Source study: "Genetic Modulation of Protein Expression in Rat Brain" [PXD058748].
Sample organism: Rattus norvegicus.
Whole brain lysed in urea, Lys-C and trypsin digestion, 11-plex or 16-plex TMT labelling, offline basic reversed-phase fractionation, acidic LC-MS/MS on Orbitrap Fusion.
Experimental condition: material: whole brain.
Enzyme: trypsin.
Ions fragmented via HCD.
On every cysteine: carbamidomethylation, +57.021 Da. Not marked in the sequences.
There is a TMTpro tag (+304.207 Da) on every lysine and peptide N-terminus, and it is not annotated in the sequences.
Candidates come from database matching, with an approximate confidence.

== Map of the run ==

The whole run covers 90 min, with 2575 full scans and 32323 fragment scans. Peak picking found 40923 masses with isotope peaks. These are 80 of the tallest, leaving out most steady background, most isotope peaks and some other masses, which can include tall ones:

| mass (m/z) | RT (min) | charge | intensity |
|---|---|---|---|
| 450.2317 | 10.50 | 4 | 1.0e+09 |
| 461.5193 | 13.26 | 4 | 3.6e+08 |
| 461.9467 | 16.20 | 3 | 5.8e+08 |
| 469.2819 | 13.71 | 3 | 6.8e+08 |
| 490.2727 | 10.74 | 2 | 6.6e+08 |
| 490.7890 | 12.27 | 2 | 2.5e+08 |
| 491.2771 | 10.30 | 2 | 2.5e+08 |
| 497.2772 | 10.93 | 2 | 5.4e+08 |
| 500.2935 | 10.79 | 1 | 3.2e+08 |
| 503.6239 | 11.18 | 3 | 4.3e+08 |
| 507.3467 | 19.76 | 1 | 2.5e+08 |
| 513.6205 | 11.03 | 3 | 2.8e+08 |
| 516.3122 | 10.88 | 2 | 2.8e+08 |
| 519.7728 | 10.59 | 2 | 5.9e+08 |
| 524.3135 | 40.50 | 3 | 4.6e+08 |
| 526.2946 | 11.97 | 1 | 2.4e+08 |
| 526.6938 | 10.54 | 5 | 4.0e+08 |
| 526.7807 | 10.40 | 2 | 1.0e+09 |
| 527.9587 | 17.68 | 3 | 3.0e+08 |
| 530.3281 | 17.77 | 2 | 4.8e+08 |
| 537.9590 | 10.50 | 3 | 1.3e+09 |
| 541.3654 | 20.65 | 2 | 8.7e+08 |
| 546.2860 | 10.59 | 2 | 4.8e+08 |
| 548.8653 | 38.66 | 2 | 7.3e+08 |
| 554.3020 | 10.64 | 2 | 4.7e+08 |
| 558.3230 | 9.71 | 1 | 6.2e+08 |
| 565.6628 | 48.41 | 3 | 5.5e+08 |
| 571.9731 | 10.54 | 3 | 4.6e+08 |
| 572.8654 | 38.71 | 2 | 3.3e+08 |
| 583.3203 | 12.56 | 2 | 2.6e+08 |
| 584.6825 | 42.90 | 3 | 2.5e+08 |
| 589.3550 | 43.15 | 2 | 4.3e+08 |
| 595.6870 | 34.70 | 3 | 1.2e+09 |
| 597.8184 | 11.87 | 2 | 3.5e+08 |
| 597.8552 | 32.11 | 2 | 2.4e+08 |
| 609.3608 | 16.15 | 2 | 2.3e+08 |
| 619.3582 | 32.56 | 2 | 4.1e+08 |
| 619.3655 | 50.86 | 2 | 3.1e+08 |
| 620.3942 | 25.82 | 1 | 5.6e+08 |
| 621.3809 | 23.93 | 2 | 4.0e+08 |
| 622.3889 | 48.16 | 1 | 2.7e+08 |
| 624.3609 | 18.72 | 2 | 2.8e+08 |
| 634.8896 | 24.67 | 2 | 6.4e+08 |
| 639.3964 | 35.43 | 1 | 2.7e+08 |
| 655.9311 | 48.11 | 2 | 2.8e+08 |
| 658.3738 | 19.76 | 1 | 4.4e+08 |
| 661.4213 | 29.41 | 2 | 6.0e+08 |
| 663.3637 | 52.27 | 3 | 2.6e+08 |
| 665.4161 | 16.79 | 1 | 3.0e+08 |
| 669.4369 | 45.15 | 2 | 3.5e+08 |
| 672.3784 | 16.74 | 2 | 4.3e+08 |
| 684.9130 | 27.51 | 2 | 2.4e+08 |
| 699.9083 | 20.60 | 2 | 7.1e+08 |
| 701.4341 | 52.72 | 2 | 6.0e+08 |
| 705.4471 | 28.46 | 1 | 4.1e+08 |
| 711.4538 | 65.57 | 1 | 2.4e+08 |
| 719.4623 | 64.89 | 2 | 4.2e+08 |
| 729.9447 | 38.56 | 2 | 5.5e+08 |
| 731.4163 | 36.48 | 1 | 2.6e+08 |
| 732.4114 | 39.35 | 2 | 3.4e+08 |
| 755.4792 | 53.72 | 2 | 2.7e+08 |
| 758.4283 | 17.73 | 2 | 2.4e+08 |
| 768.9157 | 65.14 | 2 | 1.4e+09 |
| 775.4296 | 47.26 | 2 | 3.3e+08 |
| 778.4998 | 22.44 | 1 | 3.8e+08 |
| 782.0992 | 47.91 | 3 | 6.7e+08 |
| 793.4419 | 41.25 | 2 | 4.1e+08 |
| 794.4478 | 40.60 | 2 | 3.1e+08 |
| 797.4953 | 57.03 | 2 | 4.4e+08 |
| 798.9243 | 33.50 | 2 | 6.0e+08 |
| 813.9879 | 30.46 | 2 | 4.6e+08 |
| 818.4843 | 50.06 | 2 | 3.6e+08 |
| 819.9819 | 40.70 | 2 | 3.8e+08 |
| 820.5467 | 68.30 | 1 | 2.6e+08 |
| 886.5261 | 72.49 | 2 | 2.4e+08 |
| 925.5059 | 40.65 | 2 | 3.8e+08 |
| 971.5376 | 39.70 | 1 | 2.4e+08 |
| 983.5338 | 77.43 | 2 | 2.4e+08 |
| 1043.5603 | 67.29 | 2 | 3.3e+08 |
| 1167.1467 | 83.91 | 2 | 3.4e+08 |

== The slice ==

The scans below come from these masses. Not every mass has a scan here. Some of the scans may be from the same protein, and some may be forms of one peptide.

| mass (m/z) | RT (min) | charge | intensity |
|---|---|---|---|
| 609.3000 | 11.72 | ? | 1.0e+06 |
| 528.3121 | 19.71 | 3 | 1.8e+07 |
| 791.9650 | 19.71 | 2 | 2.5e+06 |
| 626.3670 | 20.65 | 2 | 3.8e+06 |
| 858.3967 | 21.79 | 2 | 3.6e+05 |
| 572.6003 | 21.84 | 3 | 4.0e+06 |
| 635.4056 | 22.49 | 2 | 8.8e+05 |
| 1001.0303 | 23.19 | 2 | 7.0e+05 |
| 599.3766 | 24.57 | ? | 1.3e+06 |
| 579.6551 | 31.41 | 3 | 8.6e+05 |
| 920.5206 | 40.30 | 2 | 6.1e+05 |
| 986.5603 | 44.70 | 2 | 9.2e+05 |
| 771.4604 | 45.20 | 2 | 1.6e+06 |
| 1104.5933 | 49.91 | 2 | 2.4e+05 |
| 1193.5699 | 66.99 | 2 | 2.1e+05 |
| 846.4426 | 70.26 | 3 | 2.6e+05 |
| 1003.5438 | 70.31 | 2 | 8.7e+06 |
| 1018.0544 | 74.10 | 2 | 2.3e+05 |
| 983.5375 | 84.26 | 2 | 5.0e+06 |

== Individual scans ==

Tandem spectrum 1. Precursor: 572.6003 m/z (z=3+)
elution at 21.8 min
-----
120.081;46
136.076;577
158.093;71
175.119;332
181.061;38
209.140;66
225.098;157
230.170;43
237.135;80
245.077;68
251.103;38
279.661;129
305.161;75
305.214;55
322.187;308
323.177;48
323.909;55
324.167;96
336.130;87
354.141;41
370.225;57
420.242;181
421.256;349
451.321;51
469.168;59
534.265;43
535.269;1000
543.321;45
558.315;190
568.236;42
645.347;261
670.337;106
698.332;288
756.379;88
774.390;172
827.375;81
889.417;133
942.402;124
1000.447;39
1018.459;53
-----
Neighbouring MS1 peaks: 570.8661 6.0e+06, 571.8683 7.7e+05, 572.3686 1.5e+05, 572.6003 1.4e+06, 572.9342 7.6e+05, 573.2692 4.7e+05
Assigned peaks:
175.119  y1
322.187  y2
421.256  y3
558.315  y4
279.661  y4²⁺
645.347  y5
323.177  y5²⁺
774.390  y6
889.417  y7
1018.459  y8
420.242  b1
535.269  b2
698.332  b3
827.375  b4
942.402  b5
158.093  y1-NH3
305.161  y2-NH3
756.379  y6-H2O
1000.447  y8-H2O
670.337  a3
209.140  int. HV-CO
225.098  int. SH
237.135  int. HV
245.077  int. ED
324.167  int. SHV
336.130  int. ESH-H2O
354.141  int. ESH
469.168  int. DESH
120.081  immonium F
136.076  immonium Y
305.214  whole tag
Peptide call: DDYEDESHVFR
Probability: 0.99
Other candidates: -

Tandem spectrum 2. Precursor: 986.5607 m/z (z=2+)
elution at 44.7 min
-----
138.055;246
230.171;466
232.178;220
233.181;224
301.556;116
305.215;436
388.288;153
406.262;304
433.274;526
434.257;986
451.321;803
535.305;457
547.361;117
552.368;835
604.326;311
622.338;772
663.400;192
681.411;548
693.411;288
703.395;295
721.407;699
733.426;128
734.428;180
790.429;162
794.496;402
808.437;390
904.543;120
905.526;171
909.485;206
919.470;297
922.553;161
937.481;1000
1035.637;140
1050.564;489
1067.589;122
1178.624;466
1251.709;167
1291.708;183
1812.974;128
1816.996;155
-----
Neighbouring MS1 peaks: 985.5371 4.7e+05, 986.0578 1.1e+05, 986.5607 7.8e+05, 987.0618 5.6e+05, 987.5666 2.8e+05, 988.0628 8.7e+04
Assigned peaks:
451.321  y1
552.368  y2
681.411  y3
794.496  y4
922.553  y5
1035.637  y6
1251.709  y8
434.257  b1
535.305  b2
622.338  b3
721.407  b4
808.437  b5
937.481  b6
1050.564  b7
1178.624  b8
1291.708  b9
663.400  y3-H2O
904.543  y5-H2O
905.526  y5-NH3
604.326  b3-H2O
703.395  b4-H2O
790.429  b5-H2O
919.470  b6-H2O
406.262  a1
693.411  a4
909.485  a6
305.215  whole tag
Peptide call: ETSVSEIQIETK
Probability: 0.99
Other candidates: -

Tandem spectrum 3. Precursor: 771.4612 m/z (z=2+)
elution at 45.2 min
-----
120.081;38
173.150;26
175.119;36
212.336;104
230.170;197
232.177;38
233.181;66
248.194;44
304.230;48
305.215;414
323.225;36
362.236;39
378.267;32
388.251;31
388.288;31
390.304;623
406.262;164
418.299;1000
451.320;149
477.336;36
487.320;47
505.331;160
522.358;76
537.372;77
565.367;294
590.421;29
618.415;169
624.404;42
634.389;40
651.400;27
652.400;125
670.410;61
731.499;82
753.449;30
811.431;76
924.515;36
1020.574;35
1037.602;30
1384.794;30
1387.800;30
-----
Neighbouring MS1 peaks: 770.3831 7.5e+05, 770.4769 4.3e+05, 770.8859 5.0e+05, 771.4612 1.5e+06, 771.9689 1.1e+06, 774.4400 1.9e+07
Assigned peaks:
451.320  y1
522.358  y2
651.400  y3
811.431  y4
924.515  y5
1037.602  y6
406.262  b1
505.331  b2
618.415  b3
731.499  b4
1020.574  b6
487.320  b2-H2O
378.267  a1
477.336  a2
590.421  a3
305.215  whole tag
Peptide call: TVLLCEAK
Probability: 0.90
Other candidates: -

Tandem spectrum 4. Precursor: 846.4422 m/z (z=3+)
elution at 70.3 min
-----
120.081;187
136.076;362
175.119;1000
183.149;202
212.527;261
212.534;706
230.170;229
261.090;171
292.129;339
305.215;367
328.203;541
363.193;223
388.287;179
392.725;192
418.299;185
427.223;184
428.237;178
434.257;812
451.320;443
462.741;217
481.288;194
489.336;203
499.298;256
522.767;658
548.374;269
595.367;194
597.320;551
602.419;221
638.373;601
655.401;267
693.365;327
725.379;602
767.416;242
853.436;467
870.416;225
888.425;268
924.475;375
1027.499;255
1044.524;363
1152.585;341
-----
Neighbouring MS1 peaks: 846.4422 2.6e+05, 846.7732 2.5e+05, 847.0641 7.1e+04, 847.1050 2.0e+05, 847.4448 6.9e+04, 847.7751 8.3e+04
Assigned peaks:
175.119  y1
655.401  y5
328.203  y5²⁺
392.725  y6²⁺
1044.524  y8
522.767  y8²⁺
693.365  y11²⁺
434.257  b1
597.320  b2
725.379  b3
853.436  b4
924.475  b5
1152.585  b7
428.237  y3-NH3
638.373  y5-NH3
767.416  y6-NH3
1027.499  y8-NH3
261.090  int. ME
292.129  int. YQ
481.288  int. PINR
136.076  immonium Y
305.215  whole tag
Peptide call: EYQQALDILDMEEPINRR
Probability: 0.99
Other candidates: -

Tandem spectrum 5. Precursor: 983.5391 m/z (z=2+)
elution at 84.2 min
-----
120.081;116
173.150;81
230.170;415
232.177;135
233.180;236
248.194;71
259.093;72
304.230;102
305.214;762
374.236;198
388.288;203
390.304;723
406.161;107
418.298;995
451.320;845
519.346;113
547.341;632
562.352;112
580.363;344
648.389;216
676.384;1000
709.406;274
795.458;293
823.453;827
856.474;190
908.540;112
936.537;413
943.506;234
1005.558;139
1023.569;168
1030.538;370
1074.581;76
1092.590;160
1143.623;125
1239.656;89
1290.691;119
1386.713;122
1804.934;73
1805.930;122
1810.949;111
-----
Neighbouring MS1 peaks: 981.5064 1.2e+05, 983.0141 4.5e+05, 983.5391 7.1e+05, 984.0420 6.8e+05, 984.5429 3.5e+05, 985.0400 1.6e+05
Assigned peaks:
451.320  y1
580.363  y2
709.406  y3
856.474  y4
943.506  y5
1030.538  y6
1143.623  y7
1290.691  y8
418.298  b1
547.341  b2
676.384  b3
823.453  b4
936.537  b5
1023.569  b6
1386.713  b9
562.352  y2-H2O
1005.558  b6-H2O
1092.590  b7-H2O
1239.656  b8-H2O
390.304  a1
519.346  a2
648.389  a3
795.458  a4
908.540  a5
259.093  int. EE
406.161  int. EEF
120.081  immonium F
305.214  whole tag
Peptide call: IEEFLSSFEEK
Probability: 0.99
Other candidates: -

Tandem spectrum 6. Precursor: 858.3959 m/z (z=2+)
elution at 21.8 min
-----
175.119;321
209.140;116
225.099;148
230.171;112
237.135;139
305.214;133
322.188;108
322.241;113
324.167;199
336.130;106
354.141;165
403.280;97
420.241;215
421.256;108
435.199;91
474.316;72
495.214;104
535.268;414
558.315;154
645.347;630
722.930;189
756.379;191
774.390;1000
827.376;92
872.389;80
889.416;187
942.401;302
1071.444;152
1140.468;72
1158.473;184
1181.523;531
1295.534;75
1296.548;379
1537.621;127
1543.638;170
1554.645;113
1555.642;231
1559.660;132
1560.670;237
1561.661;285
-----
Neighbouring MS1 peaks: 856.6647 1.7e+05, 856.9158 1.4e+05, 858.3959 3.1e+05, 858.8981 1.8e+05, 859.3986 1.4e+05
Same neutral mass as scan 1, at another charge and at about the same time. Recurring here: scan 1's b5, y1, y2, y3, y4, y5, y6 and y7.
Assigned peaks:
175.119  y1
322.188  y2
421.256  y3
558.315  y4
645.347  y5
774.390  y6
889.416  y7
1181.523  y9
1296.548  y10
420.241  b1
535.268  b2
827.376  b4
942.401  b5
1071.444  b6
1158.473  b7
1295.534  b8
756.379  y6-H2O
872.389  y7-NH3
1140.468  b7-H2O
209.140  int. HV-CO
225.099  int. SH
237.135  int. HV
324.167  int. SHV
336.130  int. ESH-H2O
354.141  int. ESH
305.214  whole tag
Peptide call: DDYEDESHVFR
Probability: 0.99
Other candidates: -

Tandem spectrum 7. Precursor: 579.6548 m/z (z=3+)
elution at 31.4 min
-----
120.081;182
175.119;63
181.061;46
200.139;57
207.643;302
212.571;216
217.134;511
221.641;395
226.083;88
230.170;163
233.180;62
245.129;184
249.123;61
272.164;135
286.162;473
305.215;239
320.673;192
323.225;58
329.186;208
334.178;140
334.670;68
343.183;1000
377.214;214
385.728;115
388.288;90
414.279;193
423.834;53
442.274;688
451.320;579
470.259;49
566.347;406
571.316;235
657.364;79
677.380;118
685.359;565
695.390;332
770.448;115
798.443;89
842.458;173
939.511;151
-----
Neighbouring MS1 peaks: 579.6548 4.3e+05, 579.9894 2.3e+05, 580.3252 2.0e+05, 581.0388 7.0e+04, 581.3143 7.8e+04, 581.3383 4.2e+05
Assigned peaks:
451.320  y1
566.347  y2
695.390  y3
842.458  y4
939.511  y5
470.259  y5²⁺
442.274  b1
221.641  b1²⁺
571.316  b2
286.162  b2²⁺
685.359  b3
343.183  b3²⁺
798.443  b4
677.380  y3-H2O
334.178  b3-H2O²⁺
334.670  b3-NH3²⁺
414.279  a1
657.364  a3
770.448  a4
217.134  int. PF-CO
245.129  int. PF
120.081  immonium F
305.215  whole tag
Peptide call: HENIPFEDK
Probability: 0.99
Other candidates: -

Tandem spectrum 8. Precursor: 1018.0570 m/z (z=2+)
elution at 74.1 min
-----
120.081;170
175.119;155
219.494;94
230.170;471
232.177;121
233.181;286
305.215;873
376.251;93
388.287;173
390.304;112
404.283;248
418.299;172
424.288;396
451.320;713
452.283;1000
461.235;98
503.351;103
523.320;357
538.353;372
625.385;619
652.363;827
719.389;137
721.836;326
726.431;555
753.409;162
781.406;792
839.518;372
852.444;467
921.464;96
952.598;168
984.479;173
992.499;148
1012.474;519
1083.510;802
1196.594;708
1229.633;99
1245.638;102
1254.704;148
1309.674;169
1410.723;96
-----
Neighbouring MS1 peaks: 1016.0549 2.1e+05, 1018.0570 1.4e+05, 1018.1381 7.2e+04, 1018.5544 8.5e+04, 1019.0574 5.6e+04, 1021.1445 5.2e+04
Assigned peaks:
451.320  y1
538.353  y2
625.385  y3
726.431  y4
839.518  y5
952.598  y6
1254.704  y9
452.283  b1
523.320  b2
652.363  b3
781.406  b4
852.444  b5
1012.474  b6
1083.510  b7
1196.594  b8
1309.674  b9
1410.723  b10
424.288  a1
753.409  a4
984.479  a6
120.081  immonium F
305.215  whole tag
Peptide call: FAEEACALLTSSK
Probability: 0.99
Other candidates: -

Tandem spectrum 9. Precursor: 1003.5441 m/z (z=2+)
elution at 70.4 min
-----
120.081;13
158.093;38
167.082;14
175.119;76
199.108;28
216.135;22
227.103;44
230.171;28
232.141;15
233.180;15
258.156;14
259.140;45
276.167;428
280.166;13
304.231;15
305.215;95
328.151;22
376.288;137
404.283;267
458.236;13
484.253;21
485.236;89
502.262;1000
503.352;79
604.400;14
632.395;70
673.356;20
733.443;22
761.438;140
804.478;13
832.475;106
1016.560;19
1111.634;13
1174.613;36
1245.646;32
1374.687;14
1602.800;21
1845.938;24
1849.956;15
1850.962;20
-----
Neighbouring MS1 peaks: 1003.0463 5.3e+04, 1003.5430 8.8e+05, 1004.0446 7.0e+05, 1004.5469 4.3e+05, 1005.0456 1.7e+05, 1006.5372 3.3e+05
Assigned peaks:
175.119  y1
276.167  y2
502.262  y4
1174.613  y10
1245.646  y11
1374.687  y12
1602.800  y14
404.283  b1
503.352  b2
632.395  b3
761.438  b4
832.475  b5
1016.560  b7
158.093  y1-NH3
258.156  y2-H2O
259.140  y2-NH3
484.253  y4-H2O
485.236  y4-NH3
1111.634  b8-H2O
376.288  a1
604.400  a3
733.443  a4
804.478  a5
199.108  int. PE-CO
227.103  int. PE
328.151  int. PET
673.356  int. PSIFLD
120.081  immonium F
305.215  whole tag
Peptide call: VVEEAPSIFLDPETR
Probability: 0.99
Other candidates: -

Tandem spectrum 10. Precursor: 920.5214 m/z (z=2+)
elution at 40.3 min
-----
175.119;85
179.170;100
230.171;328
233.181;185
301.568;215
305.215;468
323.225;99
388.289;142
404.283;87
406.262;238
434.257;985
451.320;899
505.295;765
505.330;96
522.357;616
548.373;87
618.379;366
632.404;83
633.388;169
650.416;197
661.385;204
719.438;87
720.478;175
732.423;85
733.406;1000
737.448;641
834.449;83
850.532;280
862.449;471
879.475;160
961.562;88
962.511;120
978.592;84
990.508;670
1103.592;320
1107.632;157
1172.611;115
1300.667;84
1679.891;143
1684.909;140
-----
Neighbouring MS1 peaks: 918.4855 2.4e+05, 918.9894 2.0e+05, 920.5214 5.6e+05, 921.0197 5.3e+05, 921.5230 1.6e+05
Assigned peaks:
451.320  y1
522.357  y2
650.416  y3
737.448  y4
850.532  y5
978.592  y6
1107.632  y7
434.257  b1
505.295  b2
618.379  b3
733.406  b4
862.449  b5
990.508  b6
1103.592  b7
505.330  y2-NH3
632.404  y3-H2O
633.388  y3-NH3
719.438  y4-H2O
961.562  y6-NH3
1172.611  b8-H2O
1300.667  b9-H2O
406.262  a1
834.449  a5
962.511  a6
305.215  whole tag
Peptide call: EALDEQLSQAK
Probability: 0.99
Other candidates: -

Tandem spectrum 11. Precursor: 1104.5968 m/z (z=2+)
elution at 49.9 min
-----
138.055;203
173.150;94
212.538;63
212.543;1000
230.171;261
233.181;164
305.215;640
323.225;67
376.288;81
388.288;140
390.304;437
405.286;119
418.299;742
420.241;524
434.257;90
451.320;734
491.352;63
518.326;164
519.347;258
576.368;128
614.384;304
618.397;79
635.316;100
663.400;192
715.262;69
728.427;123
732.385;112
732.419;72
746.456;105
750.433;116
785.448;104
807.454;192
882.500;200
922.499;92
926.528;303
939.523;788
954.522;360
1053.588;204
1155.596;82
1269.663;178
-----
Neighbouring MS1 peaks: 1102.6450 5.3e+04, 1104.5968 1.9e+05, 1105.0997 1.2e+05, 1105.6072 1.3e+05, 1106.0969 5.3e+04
Assigned peaks:
451.320  y1
614.384  y2
728.427  y3
785.448  y4
882.500  y5
939.523  y6
1155.596  y8
418.299  b1
519.347  b2
576.368  b3
663.400  b4
750.433  b5
807.454  b6
954.522  b7
1053.588  b8
1269.663  b10
922.499  y6-NH3
732.419  b5-H2O
390.304  a1
491.352  a2
926.528  a7
305.215  whole tag
Peptide call: LTGSSGFVTDGPGNYK
Probability: 0.99
Other candidates: -

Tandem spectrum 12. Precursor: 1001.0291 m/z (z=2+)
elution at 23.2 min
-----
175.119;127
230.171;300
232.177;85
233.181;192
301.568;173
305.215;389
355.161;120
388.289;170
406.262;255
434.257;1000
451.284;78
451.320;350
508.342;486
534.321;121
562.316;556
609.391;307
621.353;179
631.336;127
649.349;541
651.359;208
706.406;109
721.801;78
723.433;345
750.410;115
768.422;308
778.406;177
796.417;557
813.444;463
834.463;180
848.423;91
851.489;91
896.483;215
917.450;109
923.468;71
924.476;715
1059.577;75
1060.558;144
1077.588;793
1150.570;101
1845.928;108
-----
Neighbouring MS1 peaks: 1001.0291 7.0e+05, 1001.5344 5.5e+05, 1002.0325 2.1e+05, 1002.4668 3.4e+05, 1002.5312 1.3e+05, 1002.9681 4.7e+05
Assigned peaks:
451.320  y1
508.342  y2
609.391  y3
723.433  y4
851.489  y5
1077.588  y7
434.257  b1
562.316  b2
649.349  b3
796.417  b4
924.476  b5
1150.570  b7
706.406  y4-NH3
834.463  y5-NH3
1059.577  y7-H2O
1060.558  y7-NH3
631.336  b3-H2O
778.406  b4-H2O
406.262  a1
534.321  a2
621.353  a3
768.422  a4
896.483  a5
355.161  int. QPE
305.215  whole tag
Peptide call: EQSFQPEQNTGK
Probability: 0.99
Other candidates: -

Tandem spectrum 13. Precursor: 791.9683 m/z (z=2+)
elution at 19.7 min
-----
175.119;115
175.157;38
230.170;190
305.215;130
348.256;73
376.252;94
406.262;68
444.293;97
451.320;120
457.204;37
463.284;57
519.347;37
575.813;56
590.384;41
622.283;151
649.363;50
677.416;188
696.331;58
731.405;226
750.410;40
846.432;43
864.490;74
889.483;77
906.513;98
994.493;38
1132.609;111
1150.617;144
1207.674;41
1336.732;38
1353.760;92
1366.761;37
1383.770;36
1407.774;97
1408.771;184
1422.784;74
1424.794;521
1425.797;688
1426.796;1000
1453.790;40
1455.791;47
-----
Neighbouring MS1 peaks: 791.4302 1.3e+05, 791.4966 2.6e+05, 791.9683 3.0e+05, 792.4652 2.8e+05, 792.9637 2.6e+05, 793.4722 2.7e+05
Assigned peaks:
451.320  y1
677.416  y3
1207.674  y7
376.252  b1
463.284  b2
649.363  b3
750.410  b4
906.513  b5
1132.609  b7
889.483  b5-NH3
348.256  a1
305.215  whole tag
Peptide call: ASWTRPEK
Probability: 0.99
Other candidates: -

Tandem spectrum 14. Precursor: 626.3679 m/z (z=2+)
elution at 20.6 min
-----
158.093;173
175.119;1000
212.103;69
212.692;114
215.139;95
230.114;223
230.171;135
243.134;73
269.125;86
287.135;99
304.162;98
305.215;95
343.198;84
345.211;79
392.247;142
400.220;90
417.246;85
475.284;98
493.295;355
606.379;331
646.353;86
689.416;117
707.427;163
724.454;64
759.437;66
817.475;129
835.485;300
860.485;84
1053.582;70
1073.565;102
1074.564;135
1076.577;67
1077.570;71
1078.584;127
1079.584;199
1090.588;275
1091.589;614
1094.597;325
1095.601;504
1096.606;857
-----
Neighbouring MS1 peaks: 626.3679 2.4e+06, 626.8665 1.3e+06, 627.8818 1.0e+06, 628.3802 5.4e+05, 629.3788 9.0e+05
Assigned peaks:
175.119  y1
304.162  y2
417.246  y3
646.353  y5
759.437  y6
860.485  y7
392.247  b1
493.295  b2
606.379  b3
707.427  b4
835.485  b5
158.093  y1-NH3
287.135  y2-NH3
400.220  y3-NH3
475.284  b2-H2O
689.416  b4-H2O
817.475  b5-H2O
212.103  int. TQ-H2O
215.139  int. TI
230.114  int. TQ
243.134  int. IE
343.198  int. ITQ
305.215  whole tag
Peptide call: STITQIER
Probability: 0.99
Other candidates: -

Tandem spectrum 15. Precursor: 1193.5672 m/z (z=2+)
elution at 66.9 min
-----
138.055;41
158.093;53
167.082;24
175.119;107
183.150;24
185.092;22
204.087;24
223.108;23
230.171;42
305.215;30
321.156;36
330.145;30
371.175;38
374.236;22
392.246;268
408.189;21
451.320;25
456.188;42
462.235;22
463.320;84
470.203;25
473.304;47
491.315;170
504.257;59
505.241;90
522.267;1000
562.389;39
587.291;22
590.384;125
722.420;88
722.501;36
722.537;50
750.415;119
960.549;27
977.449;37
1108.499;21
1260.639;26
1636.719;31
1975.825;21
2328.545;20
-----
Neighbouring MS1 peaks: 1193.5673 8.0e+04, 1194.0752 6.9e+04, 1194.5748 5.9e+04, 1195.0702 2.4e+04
Assigned peaks:
175.119  y1
522.267  y4
977.449  y8
1636.719  y14
392.246  b1
491.315  b2
590.384  b3
750.415  b4
960.549  b6
158.093  y1-NH3
321.156  y2-NH3
408.189  y3-NH3
504.257  y4-H2O
505.241  y4-NH3
473.304  b2-H2O
1260.639  b9-H2O
463.320  a2
562.389  a3
722.420  a4
167.082  int. PS-H2O
185.092  int. PS
371.175  int. CPI
456.188  int. PWGD
305.215  whole tag
Peptide call: SVVCPICASMPWGDPSYR
Probability: 0.99
Other candidates: -

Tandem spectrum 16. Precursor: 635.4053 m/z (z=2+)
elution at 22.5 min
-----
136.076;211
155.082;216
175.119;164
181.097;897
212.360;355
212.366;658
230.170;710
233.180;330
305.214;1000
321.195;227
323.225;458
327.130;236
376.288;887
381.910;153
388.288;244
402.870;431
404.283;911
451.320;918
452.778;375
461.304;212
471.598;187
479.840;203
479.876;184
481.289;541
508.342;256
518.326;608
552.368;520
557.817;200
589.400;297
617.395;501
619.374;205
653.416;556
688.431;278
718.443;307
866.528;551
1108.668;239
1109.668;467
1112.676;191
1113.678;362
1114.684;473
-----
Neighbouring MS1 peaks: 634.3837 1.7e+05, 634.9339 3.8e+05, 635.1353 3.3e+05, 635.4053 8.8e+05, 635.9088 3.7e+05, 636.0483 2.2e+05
Assigned peaks:
451.320  y1
552.368  y2
653.416  y3
866.528  y6
404.283  b1
461.304  b2
518.326  b3
617.395  b4
718.443  b5
376.288  a1
589.400  a4
305.214  whole tag
Peptide call: VGGVTTK
Probability: 0.99
Other candidates: -

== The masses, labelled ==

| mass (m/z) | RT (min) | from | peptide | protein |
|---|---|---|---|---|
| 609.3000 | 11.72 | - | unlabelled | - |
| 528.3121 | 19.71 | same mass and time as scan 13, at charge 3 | ASWTRPEK | Ncam1 |
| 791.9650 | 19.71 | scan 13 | ASWTRPEK | Ncam1 |
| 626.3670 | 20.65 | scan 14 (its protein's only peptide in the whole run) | STITQIER | Slco1c1 (rests on one peptide) |
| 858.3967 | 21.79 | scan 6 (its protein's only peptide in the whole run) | DDYEDESHVFR | Habp4 (rests on one peptide) |
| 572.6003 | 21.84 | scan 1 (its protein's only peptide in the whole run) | DDYEDESHVFR | Habp4 (rests on one peptide) |
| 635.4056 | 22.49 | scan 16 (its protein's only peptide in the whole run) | VGGVTTK | Eapp (rests on one peptide) |
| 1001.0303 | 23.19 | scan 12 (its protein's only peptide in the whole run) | EQSFQPEQNTGK | Wdr18 (rests on one peptide) |
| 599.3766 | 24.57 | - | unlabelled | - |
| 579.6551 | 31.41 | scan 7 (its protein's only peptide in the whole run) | HENIPFEDK | Casd1 (rests on one peptide) |
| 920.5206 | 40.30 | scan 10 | EALDEQLSQAK | Jakmip3 |
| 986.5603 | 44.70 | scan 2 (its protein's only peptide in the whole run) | ETSVSEIQIETK | Akap5 (rests on one peptide) |
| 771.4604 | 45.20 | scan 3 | TVLLCEAK | Jakmip3 |
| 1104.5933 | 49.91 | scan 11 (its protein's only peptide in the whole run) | LTGSSGFVTDGPGNYK | Atrn (rests on one peptide) |
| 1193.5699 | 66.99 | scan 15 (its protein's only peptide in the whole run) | SVVCPICASMPWGDPSYR | Rnf114 (rests on one peptide) |
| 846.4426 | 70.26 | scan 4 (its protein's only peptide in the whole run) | EYQQALDILDMEEPINRR | Cdc16 (rests on one peptide) |
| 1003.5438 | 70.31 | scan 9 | VVEEAPSIFLDPETR | Pcca |
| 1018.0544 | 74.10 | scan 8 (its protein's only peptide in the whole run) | FAEEACALLTSSK | Vwf (rests on one peptide) |
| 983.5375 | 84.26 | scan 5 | IEEFLSSFEEK | Nrdc |

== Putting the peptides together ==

- Scans 3 and 10: 2 peptides of Janus kinase and microtubule interacting protein 3 (Jakmip3, D3ZXX4). These scans cover residues 133-140 and 244-254 of its 846 residues.